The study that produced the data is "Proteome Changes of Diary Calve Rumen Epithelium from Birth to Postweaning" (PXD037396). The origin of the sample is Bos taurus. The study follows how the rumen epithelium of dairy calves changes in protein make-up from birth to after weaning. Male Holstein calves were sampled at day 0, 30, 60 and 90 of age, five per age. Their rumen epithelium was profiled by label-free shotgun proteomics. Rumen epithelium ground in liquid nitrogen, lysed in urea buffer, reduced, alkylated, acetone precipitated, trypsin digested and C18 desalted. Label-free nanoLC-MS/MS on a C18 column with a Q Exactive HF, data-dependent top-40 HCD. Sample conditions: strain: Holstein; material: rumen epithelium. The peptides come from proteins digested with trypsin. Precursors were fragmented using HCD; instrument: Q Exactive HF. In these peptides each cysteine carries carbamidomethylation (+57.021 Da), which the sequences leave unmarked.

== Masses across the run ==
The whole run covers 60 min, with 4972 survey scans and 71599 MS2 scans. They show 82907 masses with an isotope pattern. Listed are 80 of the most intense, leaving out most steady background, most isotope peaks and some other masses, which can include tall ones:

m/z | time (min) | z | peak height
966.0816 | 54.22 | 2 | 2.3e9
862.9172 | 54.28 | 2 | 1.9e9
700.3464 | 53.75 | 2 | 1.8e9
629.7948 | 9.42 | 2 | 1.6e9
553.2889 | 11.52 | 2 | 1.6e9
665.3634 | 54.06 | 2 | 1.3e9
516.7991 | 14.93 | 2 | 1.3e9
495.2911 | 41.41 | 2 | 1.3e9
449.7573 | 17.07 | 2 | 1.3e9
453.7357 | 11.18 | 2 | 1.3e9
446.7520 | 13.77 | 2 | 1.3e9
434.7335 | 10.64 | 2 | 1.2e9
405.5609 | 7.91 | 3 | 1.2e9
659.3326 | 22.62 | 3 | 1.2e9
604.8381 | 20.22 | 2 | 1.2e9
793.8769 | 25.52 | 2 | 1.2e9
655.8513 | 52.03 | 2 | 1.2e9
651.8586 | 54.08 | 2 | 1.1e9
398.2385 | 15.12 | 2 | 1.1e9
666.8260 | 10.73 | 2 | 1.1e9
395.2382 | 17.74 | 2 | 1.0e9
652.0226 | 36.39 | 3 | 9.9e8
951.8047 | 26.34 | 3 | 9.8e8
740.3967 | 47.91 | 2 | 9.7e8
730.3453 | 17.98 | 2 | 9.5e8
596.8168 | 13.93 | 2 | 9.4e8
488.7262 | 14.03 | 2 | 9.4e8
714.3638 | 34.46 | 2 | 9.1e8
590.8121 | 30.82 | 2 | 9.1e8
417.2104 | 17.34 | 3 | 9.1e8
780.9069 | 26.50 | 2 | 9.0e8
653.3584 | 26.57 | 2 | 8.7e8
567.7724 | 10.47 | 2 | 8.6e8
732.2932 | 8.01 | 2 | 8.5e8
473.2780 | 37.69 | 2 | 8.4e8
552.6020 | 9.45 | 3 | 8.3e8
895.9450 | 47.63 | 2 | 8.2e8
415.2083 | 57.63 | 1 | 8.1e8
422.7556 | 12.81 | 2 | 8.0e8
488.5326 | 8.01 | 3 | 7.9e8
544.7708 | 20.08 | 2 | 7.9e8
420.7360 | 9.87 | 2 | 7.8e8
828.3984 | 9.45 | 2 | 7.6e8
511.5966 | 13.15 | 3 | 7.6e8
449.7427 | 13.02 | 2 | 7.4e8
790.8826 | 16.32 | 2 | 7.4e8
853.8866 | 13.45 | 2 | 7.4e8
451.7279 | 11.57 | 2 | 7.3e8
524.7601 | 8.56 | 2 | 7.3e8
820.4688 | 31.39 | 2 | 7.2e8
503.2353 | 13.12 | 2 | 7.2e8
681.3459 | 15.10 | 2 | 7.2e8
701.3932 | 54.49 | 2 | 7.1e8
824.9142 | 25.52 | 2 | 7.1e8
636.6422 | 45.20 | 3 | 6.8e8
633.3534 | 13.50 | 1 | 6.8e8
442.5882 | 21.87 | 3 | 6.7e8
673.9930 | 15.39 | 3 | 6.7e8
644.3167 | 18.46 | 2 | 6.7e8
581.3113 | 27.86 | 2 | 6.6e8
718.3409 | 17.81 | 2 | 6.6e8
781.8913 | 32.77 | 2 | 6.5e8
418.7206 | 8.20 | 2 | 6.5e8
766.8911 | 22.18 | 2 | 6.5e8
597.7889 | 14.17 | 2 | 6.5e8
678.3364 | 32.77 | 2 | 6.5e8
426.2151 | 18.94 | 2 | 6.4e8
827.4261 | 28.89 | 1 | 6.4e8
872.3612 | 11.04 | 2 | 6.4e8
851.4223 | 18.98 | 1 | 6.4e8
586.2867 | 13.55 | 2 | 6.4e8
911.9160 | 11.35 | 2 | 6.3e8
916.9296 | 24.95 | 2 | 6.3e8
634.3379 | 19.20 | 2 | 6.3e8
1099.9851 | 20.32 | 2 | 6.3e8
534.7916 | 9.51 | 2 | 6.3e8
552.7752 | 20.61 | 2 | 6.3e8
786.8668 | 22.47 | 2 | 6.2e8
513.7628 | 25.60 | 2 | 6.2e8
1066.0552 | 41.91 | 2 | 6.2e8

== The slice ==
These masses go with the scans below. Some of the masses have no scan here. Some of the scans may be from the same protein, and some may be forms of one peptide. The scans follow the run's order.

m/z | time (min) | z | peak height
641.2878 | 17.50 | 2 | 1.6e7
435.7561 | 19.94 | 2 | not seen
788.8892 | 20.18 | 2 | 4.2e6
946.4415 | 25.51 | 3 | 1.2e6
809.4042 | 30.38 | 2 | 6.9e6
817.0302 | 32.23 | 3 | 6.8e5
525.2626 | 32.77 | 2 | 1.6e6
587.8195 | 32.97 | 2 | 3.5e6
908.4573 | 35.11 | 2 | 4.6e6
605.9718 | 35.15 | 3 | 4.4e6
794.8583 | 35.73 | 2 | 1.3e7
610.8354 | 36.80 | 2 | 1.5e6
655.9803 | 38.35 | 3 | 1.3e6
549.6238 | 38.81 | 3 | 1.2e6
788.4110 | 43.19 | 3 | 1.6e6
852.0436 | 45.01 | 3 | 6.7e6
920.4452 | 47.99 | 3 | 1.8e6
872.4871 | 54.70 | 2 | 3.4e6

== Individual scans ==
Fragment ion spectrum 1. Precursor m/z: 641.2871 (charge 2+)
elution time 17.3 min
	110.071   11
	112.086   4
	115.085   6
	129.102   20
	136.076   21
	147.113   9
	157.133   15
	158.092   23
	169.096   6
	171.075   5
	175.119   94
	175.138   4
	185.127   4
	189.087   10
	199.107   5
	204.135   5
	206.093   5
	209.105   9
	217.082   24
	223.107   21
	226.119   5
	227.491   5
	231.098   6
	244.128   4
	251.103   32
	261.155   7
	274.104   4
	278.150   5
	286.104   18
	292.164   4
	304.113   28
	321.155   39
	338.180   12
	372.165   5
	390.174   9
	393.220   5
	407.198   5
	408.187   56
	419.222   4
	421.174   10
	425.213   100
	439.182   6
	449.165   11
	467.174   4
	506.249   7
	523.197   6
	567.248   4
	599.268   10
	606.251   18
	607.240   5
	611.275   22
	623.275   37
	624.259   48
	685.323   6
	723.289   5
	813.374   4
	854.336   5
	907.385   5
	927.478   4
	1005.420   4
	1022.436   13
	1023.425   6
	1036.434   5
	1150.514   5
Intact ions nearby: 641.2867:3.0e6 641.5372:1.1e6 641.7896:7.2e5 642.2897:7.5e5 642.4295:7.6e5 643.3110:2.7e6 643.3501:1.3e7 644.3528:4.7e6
Annotated peaks:
ion	m/z
immonium R-NH3	112.086
y1-NH3	158.092
y1	175.119
y9(2+)	567.248
y7	907.385
y8	1036.434
Likeliest peptide: FPESCQEEVR as its M+1 isotope (confidence 45%); else something unlisted (confidence 55%)

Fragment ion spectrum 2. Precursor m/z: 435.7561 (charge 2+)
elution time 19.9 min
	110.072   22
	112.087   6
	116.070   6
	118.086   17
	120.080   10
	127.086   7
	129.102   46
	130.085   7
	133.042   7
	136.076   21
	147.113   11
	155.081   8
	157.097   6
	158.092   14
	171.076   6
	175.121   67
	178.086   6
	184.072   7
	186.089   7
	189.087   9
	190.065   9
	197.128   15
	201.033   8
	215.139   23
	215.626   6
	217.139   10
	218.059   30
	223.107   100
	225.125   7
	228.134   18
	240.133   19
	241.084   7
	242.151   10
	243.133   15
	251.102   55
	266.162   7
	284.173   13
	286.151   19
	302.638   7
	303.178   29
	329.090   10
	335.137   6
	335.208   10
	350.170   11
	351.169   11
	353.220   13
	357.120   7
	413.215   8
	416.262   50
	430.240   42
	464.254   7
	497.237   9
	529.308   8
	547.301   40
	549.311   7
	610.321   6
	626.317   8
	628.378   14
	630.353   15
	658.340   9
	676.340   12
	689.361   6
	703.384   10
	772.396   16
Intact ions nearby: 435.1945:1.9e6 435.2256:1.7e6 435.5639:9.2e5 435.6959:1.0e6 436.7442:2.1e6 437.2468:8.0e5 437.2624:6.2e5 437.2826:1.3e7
Annotated peaks:
ion	m/z
immonium R-NH3	112.087
y1-NH3	158.092
y1	175.121
a2	215.139
y4(2+)	215.626
b2-H2O	225.125
b2	243.133
y4-NH3	413.215
y4	430.240
y5	529.308
y6	628.378
Likeliest peptide: LEVVPGTR (confidence 90%); else ELVGPVTR (confidence 5%)

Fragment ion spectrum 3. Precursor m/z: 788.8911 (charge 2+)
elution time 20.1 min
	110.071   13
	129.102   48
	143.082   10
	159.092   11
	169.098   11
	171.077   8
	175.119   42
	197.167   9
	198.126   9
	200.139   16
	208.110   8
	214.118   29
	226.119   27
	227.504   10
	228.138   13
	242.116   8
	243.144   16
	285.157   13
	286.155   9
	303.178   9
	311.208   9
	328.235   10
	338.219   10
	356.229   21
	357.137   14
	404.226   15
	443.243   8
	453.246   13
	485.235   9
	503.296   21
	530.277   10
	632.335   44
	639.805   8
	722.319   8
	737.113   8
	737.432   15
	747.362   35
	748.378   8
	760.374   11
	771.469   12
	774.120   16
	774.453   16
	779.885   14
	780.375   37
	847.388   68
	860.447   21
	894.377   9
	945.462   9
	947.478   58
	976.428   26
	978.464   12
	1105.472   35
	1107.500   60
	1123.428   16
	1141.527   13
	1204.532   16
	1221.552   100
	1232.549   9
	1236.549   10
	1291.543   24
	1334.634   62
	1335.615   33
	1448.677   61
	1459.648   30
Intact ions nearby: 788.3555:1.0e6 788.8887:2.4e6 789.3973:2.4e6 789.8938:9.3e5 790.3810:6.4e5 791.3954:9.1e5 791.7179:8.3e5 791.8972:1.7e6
Annotated peaks:
ion	m/z
y1	175.119
b2-NH3	226.119
b2	243.144
y2	303.178
a3	328.235
b3-H2O	338.219
b3	356.229
b4-NH3	453.246
y4	503.296
y5	632.335
y6	747.362
precursor-H2O(2+)	779.885
precursor-NH3(2+)	780.375
y7	860.447
y8	947.478
y9	1107.500
y10-NH3	1204.532
y10	1221.552
y11	1334.634
y12	1448.677
Likeliest peptide: KNINCSIDESLQR (confidence 99%)

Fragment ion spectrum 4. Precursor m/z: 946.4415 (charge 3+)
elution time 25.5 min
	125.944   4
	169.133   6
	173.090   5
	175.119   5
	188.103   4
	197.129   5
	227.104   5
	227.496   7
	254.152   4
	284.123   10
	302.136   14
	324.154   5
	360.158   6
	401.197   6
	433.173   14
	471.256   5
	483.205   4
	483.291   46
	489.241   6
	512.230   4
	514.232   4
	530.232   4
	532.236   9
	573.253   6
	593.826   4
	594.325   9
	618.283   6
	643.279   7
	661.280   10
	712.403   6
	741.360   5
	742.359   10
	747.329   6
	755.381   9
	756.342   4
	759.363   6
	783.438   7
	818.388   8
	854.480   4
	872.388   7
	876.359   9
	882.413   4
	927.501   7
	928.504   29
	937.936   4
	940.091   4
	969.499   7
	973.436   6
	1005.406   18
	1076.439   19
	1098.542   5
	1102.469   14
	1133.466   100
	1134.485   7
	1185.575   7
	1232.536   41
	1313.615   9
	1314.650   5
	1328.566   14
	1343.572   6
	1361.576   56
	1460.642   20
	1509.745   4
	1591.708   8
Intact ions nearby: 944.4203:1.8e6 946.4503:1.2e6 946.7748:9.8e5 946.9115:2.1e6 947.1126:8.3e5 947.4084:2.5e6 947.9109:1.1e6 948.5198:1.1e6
Annotated peaks:
ion	m/z
b2-NH3	227.104
int. PVG	254.152
int. ATE-H2O	284.123
int. ATE	302.136
int. PEP	324.154
int. MATE	433.173
y5	483.291
int. PMATE	530.232
b5	573.253
y6-NH3	594.325
y7	712.403
y16(2+)	755.381
y8	783.438
y9	854.480
b8	872.388
y10	969.499
b9	973.436
y11	1098.542
b10	1102.469
y12	1185.575
y14	1313.615
b12	1328.566
y16	1509.745
Likeliest peptide: DKAEEPMATEPEPVGASEDAATQPPAAK (confidence 90%)

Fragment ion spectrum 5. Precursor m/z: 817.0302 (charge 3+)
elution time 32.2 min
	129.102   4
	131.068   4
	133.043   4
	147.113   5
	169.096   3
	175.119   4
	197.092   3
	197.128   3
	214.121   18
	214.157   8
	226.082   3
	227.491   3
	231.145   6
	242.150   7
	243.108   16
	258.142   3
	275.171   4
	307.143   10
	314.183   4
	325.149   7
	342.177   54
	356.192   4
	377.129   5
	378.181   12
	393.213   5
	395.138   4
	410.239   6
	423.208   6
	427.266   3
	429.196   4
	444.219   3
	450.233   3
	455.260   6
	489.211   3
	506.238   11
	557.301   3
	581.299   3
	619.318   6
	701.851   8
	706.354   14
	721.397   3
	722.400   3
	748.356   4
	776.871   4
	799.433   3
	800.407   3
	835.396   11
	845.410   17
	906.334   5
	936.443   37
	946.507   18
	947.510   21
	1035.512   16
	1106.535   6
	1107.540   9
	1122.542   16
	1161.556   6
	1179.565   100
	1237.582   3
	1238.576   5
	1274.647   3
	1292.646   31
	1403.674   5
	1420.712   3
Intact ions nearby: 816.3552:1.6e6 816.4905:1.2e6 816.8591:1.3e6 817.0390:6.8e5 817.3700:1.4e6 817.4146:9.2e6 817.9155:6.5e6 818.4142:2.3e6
Annotated peaks:
ion	m/z
immonium C(cam)	133.043
y1	175.119
b7-H2O(2+)	395.138
y9(2+)	423.208
y4	450.233
y8	748.356
y9	845.410
b8	906.334
Likeliest peptide: SSHCYN[+0.9840]GVLQLTAGDPPGGSSTSR (confidence 40%); else something unlisted (confidence 60%)

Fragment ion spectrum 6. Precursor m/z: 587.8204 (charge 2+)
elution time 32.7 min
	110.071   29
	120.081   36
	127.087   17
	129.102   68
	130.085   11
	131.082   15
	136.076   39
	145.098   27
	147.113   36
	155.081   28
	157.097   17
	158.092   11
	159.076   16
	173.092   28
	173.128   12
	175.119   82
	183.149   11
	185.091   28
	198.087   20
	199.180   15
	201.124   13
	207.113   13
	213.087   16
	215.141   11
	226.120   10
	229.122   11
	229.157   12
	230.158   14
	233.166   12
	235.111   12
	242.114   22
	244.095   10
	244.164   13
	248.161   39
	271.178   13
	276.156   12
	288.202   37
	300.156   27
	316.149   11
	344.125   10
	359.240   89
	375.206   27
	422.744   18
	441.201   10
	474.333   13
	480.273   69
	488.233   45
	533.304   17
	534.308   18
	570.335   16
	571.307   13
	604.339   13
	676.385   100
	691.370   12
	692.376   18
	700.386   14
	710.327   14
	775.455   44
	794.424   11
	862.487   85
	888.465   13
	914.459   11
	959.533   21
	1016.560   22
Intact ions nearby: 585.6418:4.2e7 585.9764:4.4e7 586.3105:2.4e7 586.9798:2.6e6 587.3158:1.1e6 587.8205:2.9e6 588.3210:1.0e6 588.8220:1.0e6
Annotated peaks:
ion	m/z
y1-H2O	129.102
y1-NH3	130.085
a2	131.082
y1	147.113
b2	159.076
b3-H2O	198.087
int. SGP	242.114
y2	248.161
int. SDL	316.149
y8-H2O(2+)	422.744
y4	474.333
y9(2+)	480.273
y6	676.385
y7	775.455
y8	862.487
y9	959.533
y10	1016.560
Likeliest peptide: ASGPSVSDLITK (confidence 99%)

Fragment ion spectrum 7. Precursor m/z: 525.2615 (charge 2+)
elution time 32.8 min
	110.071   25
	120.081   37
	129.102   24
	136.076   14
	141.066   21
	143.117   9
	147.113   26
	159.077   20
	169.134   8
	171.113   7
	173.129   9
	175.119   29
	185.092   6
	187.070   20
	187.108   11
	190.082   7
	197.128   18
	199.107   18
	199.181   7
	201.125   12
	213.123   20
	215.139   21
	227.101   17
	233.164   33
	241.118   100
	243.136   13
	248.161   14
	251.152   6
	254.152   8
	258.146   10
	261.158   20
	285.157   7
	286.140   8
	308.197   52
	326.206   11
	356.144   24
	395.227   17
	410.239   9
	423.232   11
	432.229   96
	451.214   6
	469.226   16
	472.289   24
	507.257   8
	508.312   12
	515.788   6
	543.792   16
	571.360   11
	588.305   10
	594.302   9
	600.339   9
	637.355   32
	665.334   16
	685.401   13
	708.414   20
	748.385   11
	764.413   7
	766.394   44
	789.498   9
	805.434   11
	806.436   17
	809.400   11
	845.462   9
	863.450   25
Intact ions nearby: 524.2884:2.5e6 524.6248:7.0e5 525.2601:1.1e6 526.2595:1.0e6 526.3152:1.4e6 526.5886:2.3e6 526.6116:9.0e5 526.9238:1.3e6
Annotated peaks:
ion	m/z
immonium F	120.081
y1-H2O	129.102
y1	147.113
a2	159.077
b2	187.070
y2	248.161
int. PEE	356.144
y3	395.227
y7-H2O(2+)	423.232
y7(2+)	432.229
int. PEEL	469.226
y4	508.312
y5	637.355
y6-H2O	748.385
y6	766.394
y7	863.450
Likeliest peptide: ADPEELFTK (confidence 99%)

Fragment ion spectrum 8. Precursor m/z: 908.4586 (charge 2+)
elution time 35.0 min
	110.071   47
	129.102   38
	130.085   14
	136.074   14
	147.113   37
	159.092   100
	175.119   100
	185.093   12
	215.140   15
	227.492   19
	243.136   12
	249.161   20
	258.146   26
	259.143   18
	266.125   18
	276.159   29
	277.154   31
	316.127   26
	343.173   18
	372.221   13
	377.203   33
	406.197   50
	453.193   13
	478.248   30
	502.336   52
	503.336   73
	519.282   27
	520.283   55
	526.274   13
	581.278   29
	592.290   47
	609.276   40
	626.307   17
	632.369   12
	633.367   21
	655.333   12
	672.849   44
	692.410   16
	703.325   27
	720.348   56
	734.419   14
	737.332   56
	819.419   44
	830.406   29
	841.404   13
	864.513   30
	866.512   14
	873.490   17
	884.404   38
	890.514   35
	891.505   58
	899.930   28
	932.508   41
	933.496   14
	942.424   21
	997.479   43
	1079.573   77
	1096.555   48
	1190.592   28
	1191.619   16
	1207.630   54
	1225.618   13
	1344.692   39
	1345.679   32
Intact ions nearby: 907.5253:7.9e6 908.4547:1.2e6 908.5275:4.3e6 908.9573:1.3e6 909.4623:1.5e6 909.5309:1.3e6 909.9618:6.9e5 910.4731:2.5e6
Annotated peaks:
ion	m/z
immonium H	110.071
a2	129.102
y1-NH3	130.085
y1	147.113
immonium W	159.092
y2-H2O	258.146
int. HQ	266.125
y2	276.159
int. WE	316.127
b3	343.173
y3	377.203
y4	478.248
int. HQFL	526.274
a5	581.278
y5	592.290
b5	609.276
y11(2+)	672.849
y6-NH3	703.325
y6	720.348
b6	737.332
y7	819.419
y13(2+)	830.406
b7	884.404
precursor-NH3(2+)	899.930
y8	932.508
b8	997.479
y9	1079.573
b9	1096.555
y10-NH3	1190.592
y10	1207.630
y11	1344.692
Likeliest peptide: GVWEHQFLVQNTTEK (confidence 99%)

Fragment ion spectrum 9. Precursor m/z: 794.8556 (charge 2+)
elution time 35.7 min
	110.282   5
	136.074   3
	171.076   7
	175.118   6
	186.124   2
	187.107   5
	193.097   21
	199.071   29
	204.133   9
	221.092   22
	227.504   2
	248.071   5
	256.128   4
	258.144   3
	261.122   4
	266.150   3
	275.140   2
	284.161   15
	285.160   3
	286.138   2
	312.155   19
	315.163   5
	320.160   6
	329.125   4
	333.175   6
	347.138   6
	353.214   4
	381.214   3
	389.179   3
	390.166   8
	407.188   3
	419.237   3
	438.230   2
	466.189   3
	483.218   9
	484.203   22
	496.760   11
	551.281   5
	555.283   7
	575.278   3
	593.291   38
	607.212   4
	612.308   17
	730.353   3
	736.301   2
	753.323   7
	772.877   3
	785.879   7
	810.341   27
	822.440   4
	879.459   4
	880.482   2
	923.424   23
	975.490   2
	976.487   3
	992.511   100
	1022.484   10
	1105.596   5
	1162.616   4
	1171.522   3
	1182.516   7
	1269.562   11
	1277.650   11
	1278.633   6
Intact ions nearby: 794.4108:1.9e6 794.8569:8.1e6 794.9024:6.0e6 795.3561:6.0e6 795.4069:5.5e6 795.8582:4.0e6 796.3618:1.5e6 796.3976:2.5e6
Annotated peaks:
ion	m/z
immonium Y	136.074
y2-H2O	186.124
y2-NH3	187.107
a2	193.097
y2	204.133
b2	221.092
y3-H2O	315.163
b3	320.160
int. VSC-H2O	329.125
y3	333.175
int. VSC	347.138
b4-H2O	389.179
int. PYE	390.166
b4	407.188
y5-H2O	575.278
y5	593.291
y6-NH3	736.301
y6	753.323
y7	810.341
y8	923.424
y9	1022.484
y10	1182.516
y11	1269.562
Likeliest peptide: GYVSCVLGCPYEGK (confidence 99%)

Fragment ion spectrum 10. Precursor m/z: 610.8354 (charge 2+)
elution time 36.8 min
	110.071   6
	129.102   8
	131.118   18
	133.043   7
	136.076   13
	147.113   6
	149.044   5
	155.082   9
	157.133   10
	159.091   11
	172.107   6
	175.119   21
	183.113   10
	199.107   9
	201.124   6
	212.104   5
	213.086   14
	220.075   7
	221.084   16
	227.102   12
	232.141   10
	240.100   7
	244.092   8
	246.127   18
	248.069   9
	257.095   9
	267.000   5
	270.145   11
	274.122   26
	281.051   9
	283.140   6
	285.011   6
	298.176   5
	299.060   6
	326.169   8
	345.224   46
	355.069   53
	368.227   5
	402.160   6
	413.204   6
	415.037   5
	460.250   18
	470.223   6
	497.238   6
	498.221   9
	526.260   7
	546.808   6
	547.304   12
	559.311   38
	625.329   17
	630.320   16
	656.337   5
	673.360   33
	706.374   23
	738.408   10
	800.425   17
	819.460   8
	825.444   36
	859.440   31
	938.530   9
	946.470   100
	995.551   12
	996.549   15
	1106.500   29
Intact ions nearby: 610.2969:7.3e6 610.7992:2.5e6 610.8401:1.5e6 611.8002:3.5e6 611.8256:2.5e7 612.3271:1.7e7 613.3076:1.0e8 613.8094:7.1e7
Annotated peaks:
ion	m/z
immonium Y	136.076
y1	175.119
b4	283.140
y4	526.260
y10(2+)	546.808
y5	625.329
y6	738.408
y7	825.444
y8	938.530
y9	995.551
y9 isotope	996.549
Likeliest peptide: AGPGLSIVSYTR (confidence 90%)
Looks chimeric with: ICSWNVDGLR, 2+, precursor 610.30. Ions: b2 274.122, y3 345.224, y4 460.250, y6 673.360, y7 859.440, y8 946.470, y9 1106.500

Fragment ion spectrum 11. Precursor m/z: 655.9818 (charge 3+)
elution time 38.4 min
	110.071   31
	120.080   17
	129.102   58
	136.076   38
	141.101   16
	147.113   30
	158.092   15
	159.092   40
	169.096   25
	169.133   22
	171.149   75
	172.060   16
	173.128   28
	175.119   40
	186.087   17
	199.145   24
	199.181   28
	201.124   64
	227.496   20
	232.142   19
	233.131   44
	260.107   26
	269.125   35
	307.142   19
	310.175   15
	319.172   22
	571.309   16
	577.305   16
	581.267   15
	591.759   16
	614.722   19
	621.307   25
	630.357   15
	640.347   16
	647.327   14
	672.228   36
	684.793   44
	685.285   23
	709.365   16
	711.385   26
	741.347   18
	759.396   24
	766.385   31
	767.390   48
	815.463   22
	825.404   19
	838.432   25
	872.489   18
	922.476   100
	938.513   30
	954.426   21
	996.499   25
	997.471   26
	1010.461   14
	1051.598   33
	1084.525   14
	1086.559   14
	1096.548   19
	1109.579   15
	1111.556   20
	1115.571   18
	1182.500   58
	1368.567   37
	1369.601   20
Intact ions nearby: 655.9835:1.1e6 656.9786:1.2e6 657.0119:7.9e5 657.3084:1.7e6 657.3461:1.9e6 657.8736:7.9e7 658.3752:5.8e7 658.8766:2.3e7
Annotated peaks:
ion	m/z
immonium F	120.080
y1-NH3	158.092
immonium W	159.092
a2	171.149
y1	175.119
b2	199.145
y3	319.172
y5	581.267
y11(2+)	591.759
y12(2+)	684.793
y6	709.365
y13(2+)	741.347
y9	1010.461
y11	1182.500
y12	1368.567
Likeliest peptide: VVNATLWGDDADKFDGSR (confidence 99%)
Looks chimeric with: EDLDKVEPAVIEAQNAVK, 3+, precursor 656.68. Ions: y1 147.113, y6 630.357, y7 759.396, y8 872.489, b10 1096.548

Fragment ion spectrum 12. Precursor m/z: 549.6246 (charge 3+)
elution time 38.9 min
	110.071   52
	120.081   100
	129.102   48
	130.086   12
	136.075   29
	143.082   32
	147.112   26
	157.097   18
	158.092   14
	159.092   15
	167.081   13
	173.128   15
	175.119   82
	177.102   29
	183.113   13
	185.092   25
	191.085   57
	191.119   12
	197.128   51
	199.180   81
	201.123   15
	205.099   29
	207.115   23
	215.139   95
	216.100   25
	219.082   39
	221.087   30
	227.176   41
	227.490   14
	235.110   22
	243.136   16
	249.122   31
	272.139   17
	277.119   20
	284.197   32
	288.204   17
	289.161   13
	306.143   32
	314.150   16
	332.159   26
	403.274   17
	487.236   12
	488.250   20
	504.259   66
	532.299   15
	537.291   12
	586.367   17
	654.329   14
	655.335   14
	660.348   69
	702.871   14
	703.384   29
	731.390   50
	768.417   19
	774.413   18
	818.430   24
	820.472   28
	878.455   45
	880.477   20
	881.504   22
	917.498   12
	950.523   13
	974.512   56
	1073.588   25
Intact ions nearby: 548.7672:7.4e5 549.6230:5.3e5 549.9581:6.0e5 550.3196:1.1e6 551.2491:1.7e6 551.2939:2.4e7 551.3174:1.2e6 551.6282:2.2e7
Annotated peaks:
ion	m/z
immonium F	120.081
y1-H2O	129.102
y1-NH3	130.086
y1	147.112
a2	215.139
b2	243.136
int. PSF-H2O	314.150
int. PSF	332.159
int. PSFVG	488.250
y10(2+)	537.291
b6-H2O	655.335
y13(2+)	702.871
y8	917.498
y9	974.512
y10	1073.588
Likeliest peptide: ELPSFVGKVDEEGLK (confidence 90%)
Looks chimeric with: SMFAGVPTMR, 2+, precursor 548.77. Ions: y1 175.119, y4 504.259, y6 660.348, y7 731.390, y8 878.455

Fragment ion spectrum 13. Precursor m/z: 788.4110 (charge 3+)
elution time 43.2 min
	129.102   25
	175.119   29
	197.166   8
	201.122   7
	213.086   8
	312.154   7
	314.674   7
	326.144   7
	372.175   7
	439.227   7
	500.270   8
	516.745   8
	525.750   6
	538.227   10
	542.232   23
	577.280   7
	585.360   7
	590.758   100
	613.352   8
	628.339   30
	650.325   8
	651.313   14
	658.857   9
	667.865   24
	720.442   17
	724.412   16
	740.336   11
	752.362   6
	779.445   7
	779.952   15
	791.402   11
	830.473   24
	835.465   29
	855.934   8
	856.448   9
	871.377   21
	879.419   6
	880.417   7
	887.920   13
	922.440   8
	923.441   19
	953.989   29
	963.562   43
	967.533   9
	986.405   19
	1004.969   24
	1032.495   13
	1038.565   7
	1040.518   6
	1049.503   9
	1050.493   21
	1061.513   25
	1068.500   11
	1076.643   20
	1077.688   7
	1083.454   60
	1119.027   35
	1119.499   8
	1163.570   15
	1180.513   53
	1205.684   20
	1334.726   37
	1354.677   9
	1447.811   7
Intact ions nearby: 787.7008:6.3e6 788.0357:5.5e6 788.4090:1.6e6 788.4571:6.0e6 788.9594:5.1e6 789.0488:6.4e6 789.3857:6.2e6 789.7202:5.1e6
Annotated peaks:
ion	m/z
y1	175.119
b6-H2O	439.227
y8	830.473
y16(2+)	855.934
y18(2+)	953.989
y9	967.533
y10	1038.565
y13	1354.677
Likeliest peptide: GGGLTAPVDIQGCVAHPSSTLLGR (confidence 90%)

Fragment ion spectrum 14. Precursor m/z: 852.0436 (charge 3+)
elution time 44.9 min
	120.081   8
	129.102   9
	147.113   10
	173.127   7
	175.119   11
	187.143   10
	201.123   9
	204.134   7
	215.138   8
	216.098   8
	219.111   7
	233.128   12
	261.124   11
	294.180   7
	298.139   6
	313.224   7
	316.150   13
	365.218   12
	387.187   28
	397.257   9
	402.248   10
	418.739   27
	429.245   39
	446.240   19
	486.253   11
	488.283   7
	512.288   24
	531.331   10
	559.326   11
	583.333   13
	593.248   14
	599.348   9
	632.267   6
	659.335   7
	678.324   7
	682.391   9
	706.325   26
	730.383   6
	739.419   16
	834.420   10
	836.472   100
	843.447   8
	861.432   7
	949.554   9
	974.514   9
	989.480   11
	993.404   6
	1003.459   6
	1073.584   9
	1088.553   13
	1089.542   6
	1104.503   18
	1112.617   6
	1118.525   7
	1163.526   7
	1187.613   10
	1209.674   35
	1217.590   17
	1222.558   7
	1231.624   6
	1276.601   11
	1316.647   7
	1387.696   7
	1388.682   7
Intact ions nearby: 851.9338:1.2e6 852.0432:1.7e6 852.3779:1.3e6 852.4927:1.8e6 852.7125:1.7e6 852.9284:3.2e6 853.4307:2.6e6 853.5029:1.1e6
Annotated peaks:
ion	m/z
immonium F	120.081
a2	173.127
y1	175.119
b2	201.123
b3-H2O	298.139
b3	316.150
y8(2+)	418.739
y4	512.288
y6	682.391
y7	739.419
y8	836.472
y9	949.554
y10	1112.617
y11	1209.674
Likeliest peptide: ISDDFGECCCTPYLPGGLHSLR (confidence 90%)
Looks chimeric with: KDCEVVMMIGLPGAGK, 2+, precursor 852.93. Ions: y1 147.113, y2 204.134, y5 429.245, y7 599.348, b5 632.267, y10 974.514, y11 1073.584, b10 1163.526, b11 1276.601

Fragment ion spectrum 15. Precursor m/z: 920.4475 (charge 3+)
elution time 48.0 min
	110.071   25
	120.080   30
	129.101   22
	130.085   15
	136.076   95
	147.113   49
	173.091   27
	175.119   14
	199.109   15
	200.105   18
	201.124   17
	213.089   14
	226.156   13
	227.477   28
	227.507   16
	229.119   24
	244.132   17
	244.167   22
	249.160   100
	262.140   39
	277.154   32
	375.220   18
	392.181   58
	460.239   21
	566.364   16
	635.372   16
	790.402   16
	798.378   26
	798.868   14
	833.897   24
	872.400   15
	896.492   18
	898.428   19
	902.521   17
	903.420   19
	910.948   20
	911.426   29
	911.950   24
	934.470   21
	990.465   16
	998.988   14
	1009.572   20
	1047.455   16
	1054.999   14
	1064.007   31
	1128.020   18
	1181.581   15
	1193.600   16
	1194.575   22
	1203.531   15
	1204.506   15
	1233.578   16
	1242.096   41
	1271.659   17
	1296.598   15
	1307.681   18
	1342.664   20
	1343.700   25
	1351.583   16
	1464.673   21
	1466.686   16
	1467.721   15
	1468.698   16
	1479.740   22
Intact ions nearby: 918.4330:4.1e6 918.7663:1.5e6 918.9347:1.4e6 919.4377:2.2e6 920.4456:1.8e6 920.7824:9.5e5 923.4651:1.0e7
Annotated peaks:
ion	m/z
immonium H	110.071
immonium F	120.080
y1-H2O	129.101
y1-NH3	130.085
immonium Y	136.076
y1	147.113
int. SI	201.124
int. LD	229.119
a2	249.160
b2	277.154
b3	392.181
y8	896.492
y17(2+)	934.470
y18-NH3(2+)	990.465
y18(2+)	998.988
y9	1009.572
y19-NH3(2+)	1054.999
y20(2+)	1128.020
y22-NH3(2+)	1233.578
y22(2+)	1242.096
y11	1271.659
Likeliest peptide: YLDLEEEADTTHAFDLGQNHSILK (confidence 90%)

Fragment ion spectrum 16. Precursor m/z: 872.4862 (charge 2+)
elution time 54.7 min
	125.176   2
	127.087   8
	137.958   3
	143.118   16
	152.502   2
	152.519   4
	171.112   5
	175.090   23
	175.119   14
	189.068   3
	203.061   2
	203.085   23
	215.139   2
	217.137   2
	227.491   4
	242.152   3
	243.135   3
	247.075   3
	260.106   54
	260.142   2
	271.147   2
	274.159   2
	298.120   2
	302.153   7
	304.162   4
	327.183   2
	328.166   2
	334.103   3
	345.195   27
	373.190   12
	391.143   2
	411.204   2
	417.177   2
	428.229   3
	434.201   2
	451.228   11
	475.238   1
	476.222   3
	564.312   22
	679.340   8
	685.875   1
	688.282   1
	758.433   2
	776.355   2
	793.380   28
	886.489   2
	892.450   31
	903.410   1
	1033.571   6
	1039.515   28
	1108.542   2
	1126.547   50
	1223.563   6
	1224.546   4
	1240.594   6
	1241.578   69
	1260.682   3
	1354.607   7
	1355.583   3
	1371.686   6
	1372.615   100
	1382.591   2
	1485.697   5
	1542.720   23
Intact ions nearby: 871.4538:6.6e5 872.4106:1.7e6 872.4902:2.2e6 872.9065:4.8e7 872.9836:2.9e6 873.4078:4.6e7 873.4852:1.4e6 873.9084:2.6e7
Annotated peaks:
ion	m/z
a2	215.139
b2	243.135
y12-H2O(2+)	685.875
y7	758.433
y8	886.489
y11	1260.682
Likeliest peptide: LEIQNIFQEAQALVK (confidence 90%)

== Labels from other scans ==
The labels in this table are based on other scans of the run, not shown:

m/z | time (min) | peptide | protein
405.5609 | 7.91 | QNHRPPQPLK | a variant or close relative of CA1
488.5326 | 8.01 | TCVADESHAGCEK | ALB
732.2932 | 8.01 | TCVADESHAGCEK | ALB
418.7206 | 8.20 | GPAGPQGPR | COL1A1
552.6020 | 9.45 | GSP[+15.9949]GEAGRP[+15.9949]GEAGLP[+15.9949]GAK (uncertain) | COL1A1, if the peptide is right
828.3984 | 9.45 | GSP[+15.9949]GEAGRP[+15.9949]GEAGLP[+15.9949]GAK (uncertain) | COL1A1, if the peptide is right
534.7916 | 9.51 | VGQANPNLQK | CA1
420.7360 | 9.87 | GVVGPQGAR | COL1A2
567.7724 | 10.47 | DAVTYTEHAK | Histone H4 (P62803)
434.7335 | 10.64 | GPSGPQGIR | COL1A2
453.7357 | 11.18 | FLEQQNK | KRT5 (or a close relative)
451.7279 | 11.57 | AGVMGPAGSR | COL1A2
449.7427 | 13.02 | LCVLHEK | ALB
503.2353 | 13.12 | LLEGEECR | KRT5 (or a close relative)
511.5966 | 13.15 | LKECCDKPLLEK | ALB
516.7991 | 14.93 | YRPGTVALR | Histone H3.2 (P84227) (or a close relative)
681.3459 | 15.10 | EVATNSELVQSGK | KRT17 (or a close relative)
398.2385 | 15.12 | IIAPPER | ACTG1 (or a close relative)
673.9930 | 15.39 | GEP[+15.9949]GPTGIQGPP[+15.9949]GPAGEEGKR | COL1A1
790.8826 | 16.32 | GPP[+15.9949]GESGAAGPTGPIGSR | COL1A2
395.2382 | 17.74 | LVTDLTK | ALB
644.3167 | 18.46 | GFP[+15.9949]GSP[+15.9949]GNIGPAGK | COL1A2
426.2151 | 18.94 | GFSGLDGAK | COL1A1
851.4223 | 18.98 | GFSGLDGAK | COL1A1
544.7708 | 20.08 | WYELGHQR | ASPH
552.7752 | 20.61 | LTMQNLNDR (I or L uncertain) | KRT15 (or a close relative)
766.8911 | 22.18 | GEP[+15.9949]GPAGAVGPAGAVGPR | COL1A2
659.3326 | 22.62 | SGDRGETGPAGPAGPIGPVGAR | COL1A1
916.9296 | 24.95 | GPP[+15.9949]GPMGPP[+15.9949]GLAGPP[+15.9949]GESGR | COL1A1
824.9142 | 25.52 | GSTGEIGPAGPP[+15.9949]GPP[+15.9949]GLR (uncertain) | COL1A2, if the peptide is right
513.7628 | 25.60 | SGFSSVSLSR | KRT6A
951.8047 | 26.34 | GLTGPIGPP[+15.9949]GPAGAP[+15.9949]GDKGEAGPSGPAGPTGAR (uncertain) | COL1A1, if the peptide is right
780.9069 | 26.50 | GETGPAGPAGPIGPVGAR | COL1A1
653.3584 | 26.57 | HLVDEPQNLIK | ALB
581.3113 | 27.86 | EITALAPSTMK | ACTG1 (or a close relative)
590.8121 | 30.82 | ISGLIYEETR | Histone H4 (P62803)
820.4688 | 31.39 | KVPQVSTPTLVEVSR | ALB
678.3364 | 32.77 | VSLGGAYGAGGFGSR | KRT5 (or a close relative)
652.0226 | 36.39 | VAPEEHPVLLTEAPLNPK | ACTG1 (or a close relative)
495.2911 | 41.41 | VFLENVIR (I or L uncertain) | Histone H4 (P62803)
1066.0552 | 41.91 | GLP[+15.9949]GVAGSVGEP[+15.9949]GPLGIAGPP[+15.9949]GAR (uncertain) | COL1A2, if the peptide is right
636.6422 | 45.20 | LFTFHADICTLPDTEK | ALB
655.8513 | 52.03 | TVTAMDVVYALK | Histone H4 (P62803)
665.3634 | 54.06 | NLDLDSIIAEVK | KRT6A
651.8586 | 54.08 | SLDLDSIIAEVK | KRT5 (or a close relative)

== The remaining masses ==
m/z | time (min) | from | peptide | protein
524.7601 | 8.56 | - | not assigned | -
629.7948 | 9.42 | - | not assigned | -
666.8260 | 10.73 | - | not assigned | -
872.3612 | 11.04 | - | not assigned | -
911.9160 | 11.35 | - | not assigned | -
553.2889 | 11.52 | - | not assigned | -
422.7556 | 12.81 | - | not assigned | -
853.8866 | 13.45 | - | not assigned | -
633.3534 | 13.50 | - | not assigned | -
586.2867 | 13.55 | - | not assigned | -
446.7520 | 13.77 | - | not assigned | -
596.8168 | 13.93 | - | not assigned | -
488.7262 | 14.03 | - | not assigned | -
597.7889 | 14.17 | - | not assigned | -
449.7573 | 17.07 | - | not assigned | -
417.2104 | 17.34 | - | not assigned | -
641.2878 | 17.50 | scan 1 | FPESCQEEVR as its M+1 isotope (only a guess) | CLUH, if the peptide is right
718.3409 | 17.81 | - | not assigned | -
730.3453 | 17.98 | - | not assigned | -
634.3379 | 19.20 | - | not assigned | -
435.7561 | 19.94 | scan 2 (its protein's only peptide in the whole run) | LEVVPGTR | RASA4B (rests on one peptide)
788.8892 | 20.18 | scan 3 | KNINCSIDESLQR | HMGCL
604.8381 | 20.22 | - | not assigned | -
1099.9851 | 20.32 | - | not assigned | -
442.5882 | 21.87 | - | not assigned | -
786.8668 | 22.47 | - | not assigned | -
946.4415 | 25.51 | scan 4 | DKAEEPMATEPEPVGASEDAATQPPAAK | CLUH
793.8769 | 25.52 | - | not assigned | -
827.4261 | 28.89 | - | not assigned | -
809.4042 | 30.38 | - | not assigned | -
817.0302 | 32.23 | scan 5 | SSHCYN[+0.9840]GVLQLTAGDPPGGSSTSR (only a guess) | CD177, if the peptide is right
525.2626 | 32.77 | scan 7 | ADPEELFTK | STK24
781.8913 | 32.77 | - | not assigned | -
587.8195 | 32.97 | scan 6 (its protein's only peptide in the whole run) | ASGPSVSDLITK | H1-12 (rests on one peptide)
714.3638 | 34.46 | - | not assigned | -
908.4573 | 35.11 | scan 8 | GVWEHQFLVQNTTEK | SERPINB10
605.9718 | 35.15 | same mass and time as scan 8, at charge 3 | GVWEHQFLVQNTTEK | SERPINB10
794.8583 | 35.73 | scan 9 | GYVSCVLGCPYEGK | HMGCL
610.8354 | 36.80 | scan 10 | AGPGLSIVSYTR | CD177
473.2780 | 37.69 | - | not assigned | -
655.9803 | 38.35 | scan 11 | VVNATLWGDDADKFDGSR | RPA1
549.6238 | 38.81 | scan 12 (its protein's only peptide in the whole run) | ELPSFVGKVDEEGLK | S100A2 (rests on one peptide)
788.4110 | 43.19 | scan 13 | GGGLTAPVDIQGCVAHPSSTLLGR | CD177
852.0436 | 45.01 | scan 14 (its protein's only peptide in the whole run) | ISDDFGECCCTPYLPGGLHSLR | CNFN (rests on one peptide)
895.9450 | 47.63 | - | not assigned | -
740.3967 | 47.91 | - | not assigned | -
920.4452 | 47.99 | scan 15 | YLDLEEEADTTHAFDLGQNHSILK | BAG5
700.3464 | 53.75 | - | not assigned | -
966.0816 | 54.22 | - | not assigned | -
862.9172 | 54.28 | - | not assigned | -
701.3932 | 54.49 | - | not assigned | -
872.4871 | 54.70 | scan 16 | LEIQNIFQEAQALVK | BAG5
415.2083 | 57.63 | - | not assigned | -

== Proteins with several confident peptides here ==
- Scans 3 and 9: 2 peptides of Hydroxymethylglutaryl-CoA lyase, mitochondrial (HMGCL, Q29448). These scans cover residues 137-149 and 166-179 of its 325 residues.
- Scans 10 and 13: 2 peptides of CD177 molecule (CD177, E1BF48). These scans cover residues 91-102 and 358-381 of its 440 residues. Scan 5 may belong here too.
- Scans 15 and 16: 2 peptides of BAG family molecular chaperone regulator 5 (BAG5, Q2TA08). These scans cover residues 92-106 and 255-278 of its 447 residues.